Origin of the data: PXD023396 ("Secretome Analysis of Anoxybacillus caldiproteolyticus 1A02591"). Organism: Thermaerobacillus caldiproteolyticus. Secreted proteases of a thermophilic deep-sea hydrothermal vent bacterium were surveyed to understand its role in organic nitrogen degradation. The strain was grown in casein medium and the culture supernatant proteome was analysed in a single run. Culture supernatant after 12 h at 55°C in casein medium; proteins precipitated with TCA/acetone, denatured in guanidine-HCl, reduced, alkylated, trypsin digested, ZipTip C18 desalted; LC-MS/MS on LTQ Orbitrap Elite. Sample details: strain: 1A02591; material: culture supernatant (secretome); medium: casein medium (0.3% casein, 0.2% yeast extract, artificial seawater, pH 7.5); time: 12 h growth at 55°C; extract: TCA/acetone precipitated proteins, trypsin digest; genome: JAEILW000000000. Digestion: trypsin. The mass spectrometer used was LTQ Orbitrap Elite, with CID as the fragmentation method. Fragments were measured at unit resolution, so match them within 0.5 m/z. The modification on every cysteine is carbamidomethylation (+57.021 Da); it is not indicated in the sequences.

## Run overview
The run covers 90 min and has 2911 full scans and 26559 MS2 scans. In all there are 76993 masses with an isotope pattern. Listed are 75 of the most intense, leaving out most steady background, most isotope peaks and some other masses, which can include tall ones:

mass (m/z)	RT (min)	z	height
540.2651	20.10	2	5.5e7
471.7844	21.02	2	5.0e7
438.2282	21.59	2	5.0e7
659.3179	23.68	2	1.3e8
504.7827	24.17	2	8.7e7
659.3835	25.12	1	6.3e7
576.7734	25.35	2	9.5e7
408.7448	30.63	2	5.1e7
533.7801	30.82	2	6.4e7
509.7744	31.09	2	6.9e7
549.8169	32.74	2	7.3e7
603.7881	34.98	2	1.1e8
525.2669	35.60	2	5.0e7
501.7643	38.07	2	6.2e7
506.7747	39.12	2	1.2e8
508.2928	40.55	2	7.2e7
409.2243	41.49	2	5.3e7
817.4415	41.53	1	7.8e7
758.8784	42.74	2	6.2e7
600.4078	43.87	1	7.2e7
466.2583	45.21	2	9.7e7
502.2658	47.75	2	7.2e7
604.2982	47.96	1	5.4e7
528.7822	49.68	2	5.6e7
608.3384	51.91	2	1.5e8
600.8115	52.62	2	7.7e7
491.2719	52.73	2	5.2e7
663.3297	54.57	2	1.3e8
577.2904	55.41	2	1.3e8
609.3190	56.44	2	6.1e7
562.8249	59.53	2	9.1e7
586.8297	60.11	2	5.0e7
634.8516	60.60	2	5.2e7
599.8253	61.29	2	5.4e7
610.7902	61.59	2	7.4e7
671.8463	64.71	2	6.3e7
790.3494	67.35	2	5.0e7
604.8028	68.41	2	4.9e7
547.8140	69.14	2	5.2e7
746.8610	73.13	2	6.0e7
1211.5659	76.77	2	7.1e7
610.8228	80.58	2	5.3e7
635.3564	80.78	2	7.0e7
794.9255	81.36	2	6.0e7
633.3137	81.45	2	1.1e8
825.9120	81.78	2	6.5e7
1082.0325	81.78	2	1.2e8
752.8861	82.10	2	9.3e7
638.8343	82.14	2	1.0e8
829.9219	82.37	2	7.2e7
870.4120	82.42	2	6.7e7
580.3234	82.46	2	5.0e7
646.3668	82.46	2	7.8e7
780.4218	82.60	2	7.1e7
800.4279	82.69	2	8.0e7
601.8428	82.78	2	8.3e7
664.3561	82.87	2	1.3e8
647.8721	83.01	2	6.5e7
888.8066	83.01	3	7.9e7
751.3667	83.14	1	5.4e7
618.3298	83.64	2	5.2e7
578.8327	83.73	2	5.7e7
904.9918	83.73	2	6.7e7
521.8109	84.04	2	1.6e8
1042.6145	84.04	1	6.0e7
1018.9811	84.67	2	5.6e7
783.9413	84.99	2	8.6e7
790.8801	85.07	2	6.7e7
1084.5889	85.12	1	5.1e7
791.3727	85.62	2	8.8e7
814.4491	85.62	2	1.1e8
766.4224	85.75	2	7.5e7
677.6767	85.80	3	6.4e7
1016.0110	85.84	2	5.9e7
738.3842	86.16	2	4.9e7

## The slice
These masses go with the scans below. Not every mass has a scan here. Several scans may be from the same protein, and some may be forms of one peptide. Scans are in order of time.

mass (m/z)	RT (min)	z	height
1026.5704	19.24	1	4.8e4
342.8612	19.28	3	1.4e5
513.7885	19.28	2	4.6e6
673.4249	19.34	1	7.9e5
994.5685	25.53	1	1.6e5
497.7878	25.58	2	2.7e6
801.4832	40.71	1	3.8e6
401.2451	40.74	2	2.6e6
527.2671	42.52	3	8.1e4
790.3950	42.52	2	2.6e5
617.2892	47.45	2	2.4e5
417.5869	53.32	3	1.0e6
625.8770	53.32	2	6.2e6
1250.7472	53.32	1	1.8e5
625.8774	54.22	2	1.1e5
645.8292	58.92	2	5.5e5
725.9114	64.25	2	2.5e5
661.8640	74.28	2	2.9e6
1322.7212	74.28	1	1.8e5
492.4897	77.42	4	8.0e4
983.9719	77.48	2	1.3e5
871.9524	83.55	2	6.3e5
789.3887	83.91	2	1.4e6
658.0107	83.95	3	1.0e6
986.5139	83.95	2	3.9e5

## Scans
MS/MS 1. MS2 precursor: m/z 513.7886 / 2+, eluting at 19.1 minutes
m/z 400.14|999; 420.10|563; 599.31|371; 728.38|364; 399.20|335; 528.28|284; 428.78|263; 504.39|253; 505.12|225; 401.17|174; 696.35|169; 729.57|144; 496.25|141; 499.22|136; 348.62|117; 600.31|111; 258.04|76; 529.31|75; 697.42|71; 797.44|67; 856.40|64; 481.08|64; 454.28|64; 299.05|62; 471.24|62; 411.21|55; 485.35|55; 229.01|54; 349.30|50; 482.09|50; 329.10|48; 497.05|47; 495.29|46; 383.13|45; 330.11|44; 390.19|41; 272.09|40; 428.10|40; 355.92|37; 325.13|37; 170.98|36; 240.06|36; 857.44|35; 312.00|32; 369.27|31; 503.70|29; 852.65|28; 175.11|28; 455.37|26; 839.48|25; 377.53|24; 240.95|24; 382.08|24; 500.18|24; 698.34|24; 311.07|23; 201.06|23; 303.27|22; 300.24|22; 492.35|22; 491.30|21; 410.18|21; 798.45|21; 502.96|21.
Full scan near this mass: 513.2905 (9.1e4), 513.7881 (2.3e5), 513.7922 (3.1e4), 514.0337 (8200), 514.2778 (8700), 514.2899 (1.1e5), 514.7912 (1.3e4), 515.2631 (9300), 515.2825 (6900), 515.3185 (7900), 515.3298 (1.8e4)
Best candidate: GLQEAKPGAR
Certainty: 99%
Source protein: Methionine aminopeptidase (map, A0A7W0BZF7, Thermaerobacillus caldiproteolyticus)
Ion assignments:
- b_2, 170.98
- y_1, 175.11
- b_3, 299.05
- y_3, 303.27
- y_4-NH3, 383.13
- y_4, 400.14
- y_4 isotope, 401.17
- b_4-H2O, 410.18
- b_4-NH3, 411.21
- b_4, 428.10
- y_8++, 428.78
- a_5, 471.24
- b_5, 499.22
- b_5 isotope, 500.18
- y_5, 528.28
- y_5 isotope, 529.31
- y_6, 599.31
- y_6 isotope, 600.31
- a_7, 696.35
- y_7, 728.38
- y_7 isotope, 729.57
- y_8, 856.40
- y_8 isotope, 857.44

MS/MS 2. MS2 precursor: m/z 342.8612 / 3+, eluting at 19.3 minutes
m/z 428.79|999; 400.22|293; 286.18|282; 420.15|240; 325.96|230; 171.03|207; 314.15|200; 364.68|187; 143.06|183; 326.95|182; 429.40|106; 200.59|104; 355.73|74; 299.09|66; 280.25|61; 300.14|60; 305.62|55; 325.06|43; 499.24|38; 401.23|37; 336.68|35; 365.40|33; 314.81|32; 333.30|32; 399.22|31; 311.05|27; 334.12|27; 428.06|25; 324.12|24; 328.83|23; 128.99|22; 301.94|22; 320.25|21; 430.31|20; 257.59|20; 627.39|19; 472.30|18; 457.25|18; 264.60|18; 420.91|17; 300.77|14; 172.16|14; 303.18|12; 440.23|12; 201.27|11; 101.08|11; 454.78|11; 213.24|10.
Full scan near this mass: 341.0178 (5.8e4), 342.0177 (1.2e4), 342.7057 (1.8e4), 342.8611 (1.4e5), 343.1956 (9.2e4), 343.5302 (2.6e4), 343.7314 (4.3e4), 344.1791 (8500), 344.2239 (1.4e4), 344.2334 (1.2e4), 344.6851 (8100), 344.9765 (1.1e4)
The same neutral mass as scan 1, in a different charge state and at about the same time. Shared peaks include scan 1's b_2, b_3, b_4, b_5, y_4 and y_8++.
Best candidate: GLQEAKPGAR
Certainty: 99%
Source protein: Methionine aminopeptidase (map, A0A7W0BZF7, Thermaerobacillus caldiproteolyticus)
Ion assignments:
- a_2, 143.06
- b_2, 171.03
- y_4++ or y_6+++, 200.59
- y_3-NH3 or y_8+++, 286.18
- b_3, 299.09
- b_6++, 314.15
- y_7++, 364.68
- y_4, 400.22
- y_4 isotope, 401.23
- y_8-NH3++ or y_8-H2O++, 420.15
- b_4, 428.06
- y_8++, 428.79
- b_5, 499.24

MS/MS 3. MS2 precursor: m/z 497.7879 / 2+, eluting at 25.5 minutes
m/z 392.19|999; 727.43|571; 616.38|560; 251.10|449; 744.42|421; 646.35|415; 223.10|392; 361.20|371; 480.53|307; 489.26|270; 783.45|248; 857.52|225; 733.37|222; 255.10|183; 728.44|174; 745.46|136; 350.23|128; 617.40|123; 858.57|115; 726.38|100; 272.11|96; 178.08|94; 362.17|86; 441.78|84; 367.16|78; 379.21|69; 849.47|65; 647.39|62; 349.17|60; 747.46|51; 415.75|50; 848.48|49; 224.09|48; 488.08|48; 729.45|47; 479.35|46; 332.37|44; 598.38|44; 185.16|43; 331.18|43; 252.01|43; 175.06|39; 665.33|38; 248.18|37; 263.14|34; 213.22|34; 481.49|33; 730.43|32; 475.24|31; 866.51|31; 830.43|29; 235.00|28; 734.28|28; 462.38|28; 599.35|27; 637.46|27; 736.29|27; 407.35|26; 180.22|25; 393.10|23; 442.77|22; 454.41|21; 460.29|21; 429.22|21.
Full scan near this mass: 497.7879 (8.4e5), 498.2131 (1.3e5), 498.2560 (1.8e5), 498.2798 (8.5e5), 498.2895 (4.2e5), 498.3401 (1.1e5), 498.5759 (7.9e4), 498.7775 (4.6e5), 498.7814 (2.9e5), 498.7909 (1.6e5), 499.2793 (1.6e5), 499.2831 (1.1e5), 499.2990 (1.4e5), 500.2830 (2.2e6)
Best candidate: HIQPGITTK
Certainty: 99%
Source protein: Methionine aminopeptidase (map, A0A7W0BZF7, Thermaerobacillus caldiproteolyticus)
Ion assignments:
- a_2, 223.10
- y_2, 248.18
- b_2, 251.10
- y_3-H2O, 331.18
- y_3, 349.17
- b_3-H2O, 361.20
- b_3, 379.21
- y_8++, 429.22
- y_4, 462.38
- y_6-H2O, 598.38
- y_6, 616.38
- y_6 isotope, 617.40
- b_6, 646.35
- b_6 isotope, 647.39
- y_7-H2O, 726.38
- y_7-NH3, 727.43
- y_7-NH3 isotope, 728.44
- y_7, 744.42
- y_7 isotope, 745.46
- b_7, 747.46
- b_8-H2O, 830.43
- b_8, 848.48
- y_8, 857.52
- y_8 isotope, 858.57

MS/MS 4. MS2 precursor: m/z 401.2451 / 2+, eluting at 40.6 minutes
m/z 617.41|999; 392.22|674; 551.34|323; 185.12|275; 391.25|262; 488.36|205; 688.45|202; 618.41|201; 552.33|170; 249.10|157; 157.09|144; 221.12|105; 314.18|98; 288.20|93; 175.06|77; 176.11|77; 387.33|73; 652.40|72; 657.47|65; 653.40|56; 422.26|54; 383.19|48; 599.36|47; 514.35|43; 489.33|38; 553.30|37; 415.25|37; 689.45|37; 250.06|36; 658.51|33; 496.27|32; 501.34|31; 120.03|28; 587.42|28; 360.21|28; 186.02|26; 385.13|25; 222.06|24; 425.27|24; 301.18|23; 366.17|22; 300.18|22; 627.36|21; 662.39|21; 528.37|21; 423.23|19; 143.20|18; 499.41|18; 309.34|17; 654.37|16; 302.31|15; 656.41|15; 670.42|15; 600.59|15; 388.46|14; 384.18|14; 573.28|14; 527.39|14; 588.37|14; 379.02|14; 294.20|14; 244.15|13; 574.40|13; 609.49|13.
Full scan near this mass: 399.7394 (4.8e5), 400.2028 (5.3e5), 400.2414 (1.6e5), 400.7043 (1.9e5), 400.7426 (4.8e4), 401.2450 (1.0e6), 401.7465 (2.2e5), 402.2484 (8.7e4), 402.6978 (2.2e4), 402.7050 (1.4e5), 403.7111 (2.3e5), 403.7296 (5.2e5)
Best candidate: IAETVIR
Certainty: 98%
Source protein: Methionine aminopeptidase (map, A0A7W0BZF7, Thermaerobacillus caldiproteolyticus)
Ion assignments:
- a_2 or y_1-H2O, 157.09
- y_1, 175.06
- b_2, 185.12
- y_2, 288.20
- b_3, 314.18
- y_3, 387.33
- y_3 isotope, 388.46
- prec-H2O++, 392.22
- b_4, 415.25
- y_4, 488.36
- y_4 isotope, 489.33
- b_5-H2O, 496.27
- b_5, 514.35
- y_5, 617.41
- y_5 isotope, 618.41
- b_6, 627.36
- y_6, 688.45
- y_6 isotope, 689.45

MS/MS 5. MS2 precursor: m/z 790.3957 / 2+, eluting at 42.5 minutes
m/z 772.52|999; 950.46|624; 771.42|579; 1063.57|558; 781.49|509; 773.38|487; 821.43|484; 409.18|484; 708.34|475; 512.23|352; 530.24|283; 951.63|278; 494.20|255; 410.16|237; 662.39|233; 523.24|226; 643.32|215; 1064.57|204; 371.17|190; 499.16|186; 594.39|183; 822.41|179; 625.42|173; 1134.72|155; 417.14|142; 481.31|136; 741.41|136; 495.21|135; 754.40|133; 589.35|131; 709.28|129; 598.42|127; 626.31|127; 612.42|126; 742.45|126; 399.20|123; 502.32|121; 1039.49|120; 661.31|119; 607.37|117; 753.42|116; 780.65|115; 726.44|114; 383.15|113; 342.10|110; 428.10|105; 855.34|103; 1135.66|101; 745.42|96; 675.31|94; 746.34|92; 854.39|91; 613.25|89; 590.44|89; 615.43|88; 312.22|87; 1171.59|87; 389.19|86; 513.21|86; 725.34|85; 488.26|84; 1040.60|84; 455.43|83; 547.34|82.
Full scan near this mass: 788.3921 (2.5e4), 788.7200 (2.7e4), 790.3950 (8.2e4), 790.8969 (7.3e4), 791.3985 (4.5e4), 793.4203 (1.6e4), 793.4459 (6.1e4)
Best candidate: ETNTALELNANPHR
Certainty: 99%
Source protein: DNA polymerase beta (HNR31_000492, A0A7V9Z498, Thermaerobacillus caldiproteolyticus)
Ion assignments:
- y_2, 312.22
- y_3, 409.18
- b_4-H2O, 428.10
- b_5-H2O, 499.16
- y_4, 523.24
- y_5, 594.39
- y_12++, 675.31
- y_6, 708.34
- y_6 isotope, 709.28
- b_7-H2O, 741.41
- prec-H2O++, 781.49
- y_7, 821.43
- y_7 isotope, 822.41
- b_8-H2O, 854.39
- y_8, 950.46
- y_8 isotope, 951.63
- b_10-H2O, 1039.49
- b_10-H2O isotope, 1040.60
- y_9, 1063.57
- y_9 isotope, 1064.57
- y_10, 1134.72
- y_10 isotope, 1135.66
- b_11, 1171.59

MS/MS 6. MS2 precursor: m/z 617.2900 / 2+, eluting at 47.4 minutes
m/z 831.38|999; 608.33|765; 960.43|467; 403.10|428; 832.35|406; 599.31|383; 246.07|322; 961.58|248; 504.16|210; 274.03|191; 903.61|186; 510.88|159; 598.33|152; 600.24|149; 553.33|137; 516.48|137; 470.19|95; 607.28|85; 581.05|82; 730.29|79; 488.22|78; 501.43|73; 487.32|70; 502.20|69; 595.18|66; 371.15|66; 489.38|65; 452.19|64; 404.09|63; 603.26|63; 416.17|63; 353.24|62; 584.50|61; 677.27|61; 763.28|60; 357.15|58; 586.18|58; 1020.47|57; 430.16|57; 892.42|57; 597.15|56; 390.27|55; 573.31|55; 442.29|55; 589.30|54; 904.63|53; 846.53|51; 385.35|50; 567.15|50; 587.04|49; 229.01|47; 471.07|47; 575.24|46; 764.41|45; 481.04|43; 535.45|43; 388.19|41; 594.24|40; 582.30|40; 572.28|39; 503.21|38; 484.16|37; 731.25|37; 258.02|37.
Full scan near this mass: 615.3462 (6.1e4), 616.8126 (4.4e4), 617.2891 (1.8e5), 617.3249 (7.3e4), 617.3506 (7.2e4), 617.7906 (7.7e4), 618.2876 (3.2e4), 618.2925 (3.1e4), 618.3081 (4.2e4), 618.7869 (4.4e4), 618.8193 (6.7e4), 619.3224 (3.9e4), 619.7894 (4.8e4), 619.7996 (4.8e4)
Best candidate: CIEPMVNAGSR
Certainty: 98%
Source protein: Methionine aminopeptidase (map, A0A7W0BZF7, Thermaerobacillus caldiproteolyticus)
Ion assignments:
- a_2, 246.07
- b_2, 274.03
- y_4, 390.27
- b_3, 403.10
- b_3 isotope, 404.09
- y_8++, 416.17
- y_5, 504.16
- prec-H2O++, 608.33
- b_6, 730.29
- b_6 isotope, 731.25
- y_8, 831.38
- y_8 isotope, 832.35
- y_9, 960.43
- y_9 isotope, 961.58

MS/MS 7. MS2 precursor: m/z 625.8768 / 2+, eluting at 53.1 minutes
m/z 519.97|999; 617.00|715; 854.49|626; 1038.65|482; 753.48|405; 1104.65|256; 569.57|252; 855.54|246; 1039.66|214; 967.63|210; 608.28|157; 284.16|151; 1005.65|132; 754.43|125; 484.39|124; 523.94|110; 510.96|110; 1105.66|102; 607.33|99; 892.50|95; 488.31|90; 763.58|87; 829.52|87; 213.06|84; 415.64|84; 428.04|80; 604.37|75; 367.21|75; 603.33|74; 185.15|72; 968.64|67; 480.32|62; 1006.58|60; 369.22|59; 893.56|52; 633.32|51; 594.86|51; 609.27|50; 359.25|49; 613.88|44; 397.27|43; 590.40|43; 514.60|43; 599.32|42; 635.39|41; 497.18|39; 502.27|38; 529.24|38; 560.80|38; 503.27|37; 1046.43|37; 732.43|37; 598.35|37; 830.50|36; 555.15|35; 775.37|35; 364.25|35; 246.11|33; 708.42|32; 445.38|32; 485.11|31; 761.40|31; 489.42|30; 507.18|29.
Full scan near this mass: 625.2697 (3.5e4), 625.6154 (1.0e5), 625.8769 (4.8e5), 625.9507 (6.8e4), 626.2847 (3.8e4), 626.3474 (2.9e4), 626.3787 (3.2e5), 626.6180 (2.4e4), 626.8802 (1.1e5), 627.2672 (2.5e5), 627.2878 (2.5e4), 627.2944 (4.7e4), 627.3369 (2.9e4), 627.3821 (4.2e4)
Best candidate: IVALTHQELVK
Certainty: 99%
Source protein: Methionine aminopeptidase (map, A0A7W0BZF7, Thermaerobacillus caldiproteolyticus)
Ion assignments:
- a_2, 185.15
- b_2, 213.06
- y_2, 246.11
- b_3, 284.16
- y_3, 359.25
- a_4, 369.22
- b_4, 397.27
- b_5-H2O, 480.32
- y_8++, 484.39
- y_4, 488.31
- y_4 isotope, 489.42
- y_9-H2O++, 510.96
- y_9++, 519.97
- y_10++, 569.57
- y_5-H2O, 598.35
- y_5-NH3, 599.32
- prec-H2O++, 617.00
- b_6, 635.39
- y_6, 753.48
- y_6 isotope, 754.43
- b_7, 763.58
- y_7, 854.49
- y_7 isotope, 855.54
- b_8, 892.50
- b_8 isotope, 893.56
- y_8, 967.63
- y_8 isotope, 968.64
- b_9, 1005.65
- b_9 isotope, 1006.58
- y_9, 1038.65
- y_9 isotope, 1039.66
- b_10, 1104.65
- b_10 isotope, 1105.66

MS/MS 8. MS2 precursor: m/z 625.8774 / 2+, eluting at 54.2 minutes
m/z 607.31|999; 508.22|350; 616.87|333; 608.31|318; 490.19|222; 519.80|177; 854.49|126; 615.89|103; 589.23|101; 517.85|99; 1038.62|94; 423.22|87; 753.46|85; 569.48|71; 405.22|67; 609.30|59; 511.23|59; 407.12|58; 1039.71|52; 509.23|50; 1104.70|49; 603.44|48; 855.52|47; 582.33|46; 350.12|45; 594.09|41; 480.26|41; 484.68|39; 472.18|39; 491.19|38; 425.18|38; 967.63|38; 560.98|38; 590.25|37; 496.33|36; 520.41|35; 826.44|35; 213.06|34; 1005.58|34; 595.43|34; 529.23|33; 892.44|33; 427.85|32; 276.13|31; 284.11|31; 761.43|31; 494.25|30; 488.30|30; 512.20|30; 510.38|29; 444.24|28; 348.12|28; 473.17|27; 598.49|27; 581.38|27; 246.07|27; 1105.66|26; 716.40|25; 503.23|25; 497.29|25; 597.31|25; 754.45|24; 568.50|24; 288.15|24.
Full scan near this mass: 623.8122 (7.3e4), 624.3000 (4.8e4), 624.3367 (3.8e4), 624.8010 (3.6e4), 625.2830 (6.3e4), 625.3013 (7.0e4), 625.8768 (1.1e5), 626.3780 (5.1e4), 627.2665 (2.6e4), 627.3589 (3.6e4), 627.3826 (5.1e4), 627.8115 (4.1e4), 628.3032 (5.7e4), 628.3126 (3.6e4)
The same precursor as scan 7. Recurring here: that scan's b_9, b_10, y_4, y_6, y_7, y_8, y_9 and y_9++.
Best candidate: IVALTHQELVK
Certainty: 99%
Source protein: Methionine aminopeptidase (map, A0A7W0BZF7, Thermaerobacillus caldiproteolyticus)
Ion assignments:
- b_5-H2O, 480.26
- y_4, 488.30
- y_9++, 519.80
- prec-H2O++, 616.87
- y_6, 753.46
- y_6 isotope, 754.45
- y_7, 854.49
- y_7 isotope, 855.52
- b_8, 892.44
- y_8, 967.63
- b_9, 1005.58
- y_9, 1038.62
- y_9 isotope, 1039.71
- b_10, 1104.70
- b_10 isotope, 1105.66

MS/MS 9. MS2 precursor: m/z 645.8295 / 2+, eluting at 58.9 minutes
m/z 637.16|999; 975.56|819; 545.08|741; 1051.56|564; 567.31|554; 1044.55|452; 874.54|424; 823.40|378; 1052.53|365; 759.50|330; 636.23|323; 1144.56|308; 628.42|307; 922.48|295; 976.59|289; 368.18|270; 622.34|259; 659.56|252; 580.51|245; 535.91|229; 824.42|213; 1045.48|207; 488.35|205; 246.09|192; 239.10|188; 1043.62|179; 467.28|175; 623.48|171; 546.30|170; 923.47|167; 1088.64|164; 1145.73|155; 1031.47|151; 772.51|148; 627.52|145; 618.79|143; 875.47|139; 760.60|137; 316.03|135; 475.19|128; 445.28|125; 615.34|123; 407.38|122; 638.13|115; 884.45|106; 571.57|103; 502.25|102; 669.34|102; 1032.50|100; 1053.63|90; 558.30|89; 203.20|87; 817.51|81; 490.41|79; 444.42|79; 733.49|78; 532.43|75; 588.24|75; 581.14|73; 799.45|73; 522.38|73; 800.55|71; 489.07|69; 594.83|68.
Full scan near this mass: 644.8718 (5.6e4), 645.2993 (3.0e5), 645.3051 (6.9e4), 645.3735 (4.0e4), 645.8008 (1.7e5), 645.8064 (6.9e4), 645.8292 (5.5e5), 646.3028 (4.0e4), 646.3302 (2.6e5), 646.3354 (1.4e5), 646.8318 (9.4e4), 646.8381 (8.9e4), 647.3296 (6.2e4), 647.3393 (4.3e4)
Best candidate: MAITDHSQFLK
Certainty: 99%
Source protein: DNA polymerase beta (HNR31_000492, A0A7V9Z498, Thermaerobacillus caldiproteolyticus)
Ion assignments:
- b_2, 203.20
- y_3, 407.38
- y_8++, 488.35
- b_5, 532.43
- y_9++, 545.08
- y_10++, 580.51
- y_5, 622.34
- prec-H2O++, 637.16
- b_6, 669.34
- y_6, 759.50
- y_6 isotope, 760.60
- y_7, 874.54
- y_7 isotope, 875.47
- b_8, 884.45
- y_8, 975.56
- y_8 isotope, 976.59
- b_9, 1031.47
- b_9 isotope, 1032.50
- y_9, 1088.64
- b_10, 1144.56
- b_10 isotope, 1145.73

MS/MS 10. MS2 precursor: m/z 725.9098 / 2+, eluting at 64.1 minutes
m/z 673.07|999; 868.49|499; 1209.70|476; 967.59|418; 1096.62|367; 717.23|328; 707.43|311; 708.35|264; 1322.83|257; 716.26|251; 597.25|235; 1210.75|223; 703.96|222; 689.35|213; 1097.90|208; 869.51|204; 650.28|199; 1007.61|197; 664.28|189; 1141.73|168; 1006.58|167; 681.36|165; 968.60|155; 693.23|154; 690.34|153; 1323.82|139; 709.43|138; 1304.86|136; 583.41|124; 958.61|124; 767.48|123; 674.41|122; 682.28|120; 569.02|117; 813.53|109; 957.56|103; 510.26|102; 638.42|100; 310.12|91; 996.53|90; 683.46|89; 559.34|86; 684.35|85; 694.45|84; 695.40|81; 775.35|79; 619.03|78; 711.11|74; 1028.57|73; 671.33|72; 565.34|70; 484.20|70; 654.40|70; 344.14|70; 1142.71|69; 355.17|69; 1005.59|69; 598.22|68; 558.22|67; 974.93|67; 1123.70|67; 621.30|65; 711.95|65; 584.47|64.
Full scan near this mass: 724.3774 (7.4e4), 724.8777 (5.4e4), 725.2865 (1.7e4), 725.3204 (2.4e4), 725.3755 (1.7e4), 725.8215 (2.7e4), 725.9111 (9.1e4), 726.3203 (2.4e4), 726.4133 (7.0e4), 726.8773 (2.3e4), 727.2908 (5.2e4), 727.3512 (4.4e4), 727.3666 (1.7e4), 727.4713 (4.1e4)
Best candidate: KLLEVTEQSLYK
Certainty: 99%
Source protein: Methionine aminopeptidase (map, A0A7W0BZF7, Thermaerobacillus caldiproteolyticus)
Ion assignments:
- y_2, 310.12
- y_4, 510.26
- b_5-H2O, 565.34
- b_5, 583.41
- b_5 isotope, 584.47
- y_5-NH3, 621.30
- y_5, 638.42
- prec-H2O++, 717.23
- y_6, 767.48
- b_7, 813.53
- y_7, 868.49
- y_7 isotope, 869.51
- y_8, 967.59
- y_8 isotope, 968.60
- b_9, 1028.57
- y_9, 1096.62
- b_10-H2O, 1123.70
- b_10, 1141.73
- b_10 isotope, 1142.71
- y_10, 1209.70
- y_10 isotope, 1210.75
- b_11, 1304.86
- y_11, 1322.83
- y_11 isotope, 1323.82

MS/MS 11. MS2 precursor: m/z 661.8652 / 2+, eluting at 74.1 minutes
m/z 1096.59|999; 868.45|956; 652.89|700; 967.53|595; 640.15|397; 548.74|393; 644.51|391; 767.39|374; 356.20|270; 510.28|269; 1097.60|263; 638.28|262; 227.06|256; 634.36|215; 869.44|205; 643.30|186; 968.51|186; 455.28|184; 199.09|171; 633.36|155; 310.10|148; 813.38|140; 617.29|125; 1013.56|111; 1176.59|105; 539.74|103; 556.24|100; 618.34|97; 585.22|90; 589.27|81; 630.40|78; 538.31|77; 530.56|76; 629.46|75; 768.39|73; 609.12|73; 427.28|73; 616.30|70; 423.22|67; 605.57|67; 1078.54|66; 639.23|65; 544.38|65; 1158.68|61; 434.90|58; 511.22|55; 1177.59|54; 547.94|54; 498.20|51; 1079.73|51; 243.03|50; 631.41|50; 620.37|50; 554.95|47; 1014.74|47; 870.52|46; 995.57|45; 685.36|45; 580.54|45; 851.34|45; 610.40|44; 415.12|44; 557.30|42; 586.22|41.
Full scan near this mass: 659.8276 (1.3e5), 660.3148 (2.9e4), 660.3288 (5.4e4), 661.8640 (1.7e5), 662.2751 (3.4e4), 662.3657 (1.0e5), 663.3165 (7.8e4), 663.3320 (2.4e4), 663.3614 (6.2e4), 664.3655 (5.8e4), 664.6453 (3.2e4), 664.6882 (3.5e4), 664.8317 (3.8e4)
Compared with scan 10, the neutral mass is about 128.09 Da lighter. Recurring here: scan 10's y_2, y_4, y_5, y_6, y_7, y_8 and y_9. Shifted by that mass: scan 10's b_5 to 455.28 (b_4 here), b_7 to 685.36 (b_6 here), b_10 to 1013.56 (b_9 here), b_11 to 1176.59 (b_10 here).
Best candidate: LLEVTEQSLYK
Certainty: 99%
Source protein: Methionine aminopeptidase (map, A0A7W0BZF7, Thermaerobacillus caldiproteolyticus)
Ion assignments:
- a_2, 199.09
- b_2, 227.06
- y_2, 310.10
- b_3, 356.20
- y_3, 423.22
- a_4, 427.28
- y_7++, 434.90
- b_4, 455.28
- y_4, 510.28
- y_4 isotope, 511.22
- b_5-H2O, 538.31
- y_9-H2O++, 539.74
- y_9++, 548.74
- b_5, 556.24
- b_5 isotope, 557.30
- y_5-H2O, 620.37
- y_5, 638.28
- y_5 isotope, 639.23
- prec-H2O++, 652.89
- b_6, 685.36
- y_6, 767.39
- y_6 isotope, 768.39
- b_7, 813.38
- y_7-NH3, 851.34
- y_7, 868.45
- y_7 isotope, 869.44
- y_8, 967.53
- y_8 isotope, 968.51
- b_9-H2O, 995.57
- b_9, 1013.56
- b_9 isotope, 1014.74
- y_9-H2O, 1078.54
- y_9-H2O isotope, 1079.73
- y_9, 1096.59
- y_9 isotope, 1097.60
- b_10-H2O, 1158.68
- b_10, 1176.59
- b_10 isotope, 1177.59

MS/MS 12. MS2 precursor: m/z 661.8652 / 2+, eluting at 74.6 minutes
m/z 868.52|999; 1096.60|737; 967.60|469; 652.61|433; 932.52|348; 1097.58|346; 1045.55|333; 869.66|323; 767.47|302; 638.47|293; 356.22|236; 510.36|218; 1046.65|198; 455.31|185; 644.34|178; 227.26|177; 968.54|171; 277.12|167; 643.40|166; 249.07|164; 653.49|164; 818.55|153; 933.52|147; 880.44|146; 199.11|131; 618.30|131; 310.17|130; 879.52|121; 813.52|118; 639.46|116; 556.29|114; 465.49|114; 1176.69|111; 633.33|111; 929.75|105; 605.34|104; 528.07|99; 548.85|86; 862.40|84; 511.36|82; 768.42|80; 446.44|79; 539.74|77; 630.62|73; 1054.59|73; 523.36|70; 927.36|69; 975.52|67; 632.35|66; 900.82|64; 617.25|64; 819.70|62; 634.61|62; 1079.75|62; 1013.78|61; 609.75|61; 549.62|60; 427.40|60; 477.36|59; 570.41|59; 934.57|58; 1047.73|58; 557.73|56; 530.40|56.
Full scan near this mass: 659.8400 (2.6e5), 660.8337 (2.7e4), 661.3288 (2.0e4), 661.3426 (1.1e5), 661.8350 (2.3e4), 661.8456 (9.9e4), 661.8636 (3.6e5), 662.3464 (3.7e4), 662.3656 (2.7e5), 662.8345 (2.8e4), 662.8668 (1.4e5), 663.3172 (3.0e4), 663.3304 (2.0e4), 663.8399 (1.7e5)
Same precursor as scan 11. The peaks in common include scan 11's y_2, y_4, y_5, y_6, y_7, y_8, y_9 and y_9++.
Best candidate: LLEVTEQSLYK
Certainty: 99%
Source protein: Methionine aminopeptidase (map, A0A7W0BZF7, Thermaerobacillus caldiproteolyticus)
Ion assignments:
- a_2, 199.11
- b_2, 227.26
- y_2, 310.17
- b_3, 356.22
- a_4, 427.40
- b_4, 455.31
- y_4, 510.36
- y_4 isotope, 511.36
- y_9++, 548.85
- b_5, 556.29
- y_10++, 605.34
- y_5, 638.47
- y_5 isotope, 639.46
- prec-H2O++, 652.61
- y_6, 767.47
- y_6 isotope, 768.42
- b_7, 813.52
- y_7, 868.52
- y_7 isotope, 869.66
- y_8, 967.60
- y_8 isotope, 968.54
- b_9, 1013.78
- y_9, 1096.60
- y_9 isotope, 1097.58
- b_10, 1176.69

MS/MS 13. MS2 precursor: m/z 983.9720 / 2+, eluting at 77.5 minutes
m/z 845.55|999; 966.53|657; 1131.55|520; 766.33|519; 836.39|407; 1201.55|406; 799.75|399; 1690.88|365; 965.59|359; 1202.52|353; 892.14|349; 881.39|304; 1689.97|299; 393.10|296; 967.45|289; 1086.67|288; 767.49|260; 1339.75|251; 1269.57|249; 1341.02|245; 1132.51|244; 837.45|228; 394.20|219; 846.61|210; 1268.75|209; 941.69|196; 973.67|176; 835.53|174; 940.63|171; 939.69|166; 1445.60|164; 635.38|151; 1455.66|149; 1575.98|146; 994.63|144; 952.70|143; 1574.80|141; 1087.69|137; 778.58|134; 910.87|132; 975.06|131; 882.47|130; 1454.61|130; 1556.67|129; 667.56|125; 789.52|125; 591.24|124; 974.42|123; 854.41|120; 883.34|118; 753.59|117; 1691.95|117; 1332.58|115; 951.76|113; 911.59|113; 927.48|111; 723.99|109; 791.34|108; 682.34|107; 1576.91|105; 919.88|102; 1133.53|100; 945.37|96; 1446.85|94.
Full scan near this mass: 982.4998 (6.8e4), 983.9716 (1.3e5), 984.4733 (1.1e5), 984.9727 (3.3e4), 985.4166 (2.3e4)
Best candidate: IAINTDAHHLDMLEDMK
Certainty: 99%
Source protein: DNA polymerase beta (HNR31_000492, A0A7V9Z498, Thermaerobacillus caldiproteolyticus)
Ion assignments:
- y_3, 393.10
- y_5, 635.38
- b_7-NH3, 682.34
- y_6, 766.33
- y_6 isotope, 767.49
- y_13++, 778.58
- y_14++, 835.53
- b_8, 836.39
- b_8 isotope, 837.45
- b_15++, 845.55
- y_7, 881.39
- y_7 isotope, 882.47
- y_15++, 892.14
- y_16++, 927.48
- b_9, 973.67
- prec-H2O++, 975.06
- y_8, 994.63
- b_10, 1086.67
- b_10 isotope, 1087.69
- y_9, 1131.55
- y_9 isotope, 1132.51
- b_11, 1201.55
- b_11 isotope, 1202.52
- y_10, 1268.75
- b_12, 1332.58
- y_11, 1339.75
- b_13, 1445.60
- y_12, 1454.61
- b_14-H2O, 1556.67
- b_14, 1574.80
- b_14 isotope, 1575.98
- b_15, 1689.97
- b_15 isotope, 1690.88

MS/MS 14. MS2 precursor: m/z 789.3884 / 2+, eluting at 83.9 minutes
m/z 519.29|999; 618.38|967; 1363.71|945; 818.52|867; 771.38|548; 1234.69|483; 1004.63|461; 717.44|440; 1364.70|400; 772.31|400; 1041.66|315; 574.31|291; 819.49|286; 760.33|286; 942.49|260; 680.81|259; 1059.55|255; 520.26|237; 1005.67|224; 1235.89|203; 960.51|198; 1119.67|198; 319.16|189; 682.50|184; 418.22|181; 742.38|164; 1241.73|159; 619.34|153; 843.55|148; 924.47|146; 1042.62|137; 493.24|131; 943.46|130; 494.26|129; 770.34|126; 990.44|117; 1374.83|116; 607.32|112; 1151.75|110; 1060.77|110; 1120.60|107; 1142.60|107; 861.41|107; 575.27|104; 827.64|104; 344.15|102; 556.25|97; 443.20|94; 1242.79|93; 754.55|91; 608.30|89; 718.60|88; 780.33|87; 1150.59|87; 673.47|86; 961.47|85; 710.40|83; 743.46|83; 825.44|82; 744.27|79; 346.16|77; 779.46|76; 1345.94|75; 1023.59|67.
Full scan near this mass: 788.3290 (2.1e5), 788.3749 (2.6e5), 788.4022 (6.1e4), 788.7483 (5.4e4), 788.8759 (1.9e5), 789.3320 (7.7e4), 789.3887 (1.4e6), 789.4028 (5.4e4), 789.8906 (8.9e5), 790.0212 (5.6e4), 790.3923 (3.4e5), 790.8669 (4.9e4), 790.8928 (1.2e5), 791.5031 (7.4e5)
Best candidate: TLEDDWTVVTVDGK
Certainty: 99%
Source protein: Methionine aminopeptidase (map, A0A7W0BZF7, Thermaerobacillus caldiproteolyticus)
Ion assignments:
- y_3, 319.16
- b_3, 344.15
- y_4, 418.22
- y_5, 519.29
- y_5 isotope, 520.26
- b_5-H2O, 556.25
- b_5, 574.31
- b_5 isotope, 575.27
- y_6, 618.38
- y_6 isotope, 619.34
- y_12++, 682.50
- y_7, 717.44
- y_7 isotope, 718.60
- b_6-H2O, 742.38
- b_6-H2O isotope, 743.46
- b_6, 760.33
- prec-H2O++, 780.33
- y_8, 818.52
- y_8 isotope, 819.49
- b_7, 861.41
- b_8-H2O, 942.49
- b_8-H2O isotope, 943.46
- b_8, 960.51
- b_8 isotope, 961.47
- y_9, 1004.63
- y_9 isotope, 1005.67
- b_9, 1059.55
- y_10, 1119.67
- y_10 isotope, 1120.60
- b_10-H2O, 1142.60
- y_11, 1234.69
- b_11-H2O, 1241.73
- b_11-H2O isotope, 1242.79
- y_12, 1363.71
- y_12 isotope, 1364.70
- b_12, 1374.83

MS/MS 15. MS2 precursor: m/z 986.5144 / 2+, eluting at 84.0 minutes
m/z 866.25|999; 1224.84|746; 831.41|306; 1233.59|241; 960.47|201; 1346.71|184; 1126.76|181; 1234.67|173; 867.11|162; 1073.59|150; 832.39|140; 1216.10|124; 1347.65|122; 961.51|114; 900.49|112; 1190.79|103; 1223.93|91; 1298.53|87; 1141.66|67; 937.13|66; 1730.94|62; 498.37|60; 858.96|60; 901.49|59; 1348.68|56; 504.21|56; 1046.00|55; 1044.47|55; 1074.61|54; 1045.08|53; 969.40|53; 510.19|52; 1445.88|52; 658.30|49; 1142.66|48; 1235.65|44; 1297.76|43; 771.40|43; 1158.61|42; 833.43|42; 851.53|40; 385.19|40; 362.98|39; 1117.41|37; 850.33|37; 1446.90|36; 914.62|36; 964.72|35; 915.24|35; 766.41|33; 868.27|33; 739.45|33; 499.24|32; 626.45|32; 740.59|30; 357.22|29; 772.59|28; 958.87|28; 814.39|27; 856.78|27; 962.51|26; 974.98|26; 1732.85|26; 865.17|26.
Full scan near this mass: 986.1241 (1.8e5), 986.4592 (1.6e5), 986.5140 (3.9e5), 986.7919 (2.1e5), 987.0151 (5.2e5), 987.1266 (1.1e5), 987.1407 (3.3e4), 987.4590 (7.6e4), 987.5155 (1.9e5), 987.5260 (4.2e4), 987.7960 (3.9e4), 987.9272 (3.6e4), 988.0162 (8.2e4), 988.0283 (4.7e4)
Compared with scan 6, the neutral mass is about 738.45 Da heavier. Recurring here: that scan's y_5, y_8 and y_9. Moved by the same mass: that scan's b_3 to 1141.66 (b_10 here).
Best candidate: LKPGMVLCIEPMVNAGSR
Certainty: 90%
Source protein: Methionine aminopeptidase (map, A0A7W0BZF7, Thermaerobacillus caldiproteolyticus)
Ion assignments:
- y_5, 504.21
- b_5-NH3, 510.19
- b_6, 626.45
- b_7, 739.45
- y_8-NH3, 814.39
- y_8, 831.41
- y_8 isotope, 832.39
- y_16++, 866.25
- y_9, 960.47
- y_9 isotope, 961.51
- y_10, 1073.59
- y_10 isotope, 1074.61
- b_10, 1141.66
- b_10 isotope, 1142.66
- y_11, 1233.59
- y_11 isotope, 1234.67
- y_12, 1346.71
- y_12 isotope, 1347.65
- y_13, 1445.88
- y_13 isotope, 1446.90
- y_16, 1730.94

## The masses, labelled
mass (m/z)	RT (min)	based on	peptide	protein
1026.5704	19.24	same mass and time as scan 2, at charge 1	GLQEAKPGAR	map
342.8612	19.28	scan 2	GLQEAKPGAR	map
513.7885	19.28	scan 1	GLQEAKPGAR	map
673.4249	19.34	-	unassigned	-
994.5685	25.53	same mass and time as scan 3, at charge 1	HIQPGITTK	map
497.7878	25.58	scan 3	HIQPGITTK	map
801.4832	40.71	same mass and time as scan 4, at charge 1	IAETVIR	map
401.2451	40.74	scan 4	IAETVIR	map
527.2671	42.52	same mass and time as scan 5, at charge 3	ETNTALELNANPHR	DNA polymerase beta (A0A7V9Z498)
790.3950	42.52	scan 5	ETNTALELNANPHR	DNA polymerase beta (A0A7V9Z498)
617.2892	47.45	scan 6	CIEPMVNAGSR	map
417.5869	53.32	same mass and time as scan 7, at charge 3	IVALTHQELVK	map
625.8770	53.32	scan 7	IVALTHQELVK	map
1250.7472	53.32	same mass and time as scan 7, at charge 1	IVALTHQELVK	map
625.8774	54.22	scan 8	IVALTHQELVK	map
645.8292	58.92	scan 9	MAITDHSQFLK	DNA polymerase beta (A0A7V9Z498)
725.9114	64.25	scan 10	KLLEVTEQSLYK	map
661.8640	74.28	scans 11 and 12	LLEVTEQSLYK	map
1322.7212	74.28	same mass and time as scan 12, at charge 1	LLEVTEQSLYK	map
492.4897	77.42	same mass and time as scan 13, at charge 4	IAINTDAHHLDMLEDMK	DNA polymerase beta (A0A7V9Z498)
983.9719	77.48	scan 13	IAINTDAHHLDMLEDMK	DNA polymerase beta (A0A7V9Z498)
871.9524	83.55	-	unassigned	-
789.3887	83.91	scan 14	TLEDDWTVVTVDGK	map
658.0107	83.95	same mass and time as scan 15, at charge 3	LKPGMVLCIEPMVNAGSR	map
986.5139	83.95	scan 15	LKPGMVLCIEPMVNAGSR	map

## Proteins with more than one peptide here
- Scans 1, 2, 3, 4, 6, 7, 8, 10, 11, 12, 14 and 15: 9 peptides of Methionine aminopeptidase (map, A0A7W0BZF7, Thermaerobacillus caldiproteolyticus). These scans cover residues 19-38, 43-49, 121-142, 192-209 and 213-226 of its 248 residues.
- Scans 5, 9 and 13: 3 peptides of DNA polymerase beta (HNR31_000492, A0A7V9Z498, Thermaerobacillus caldiproteolyticus). These scans cover residues 368-378, 492-505 and 523-539 of its 574 residues.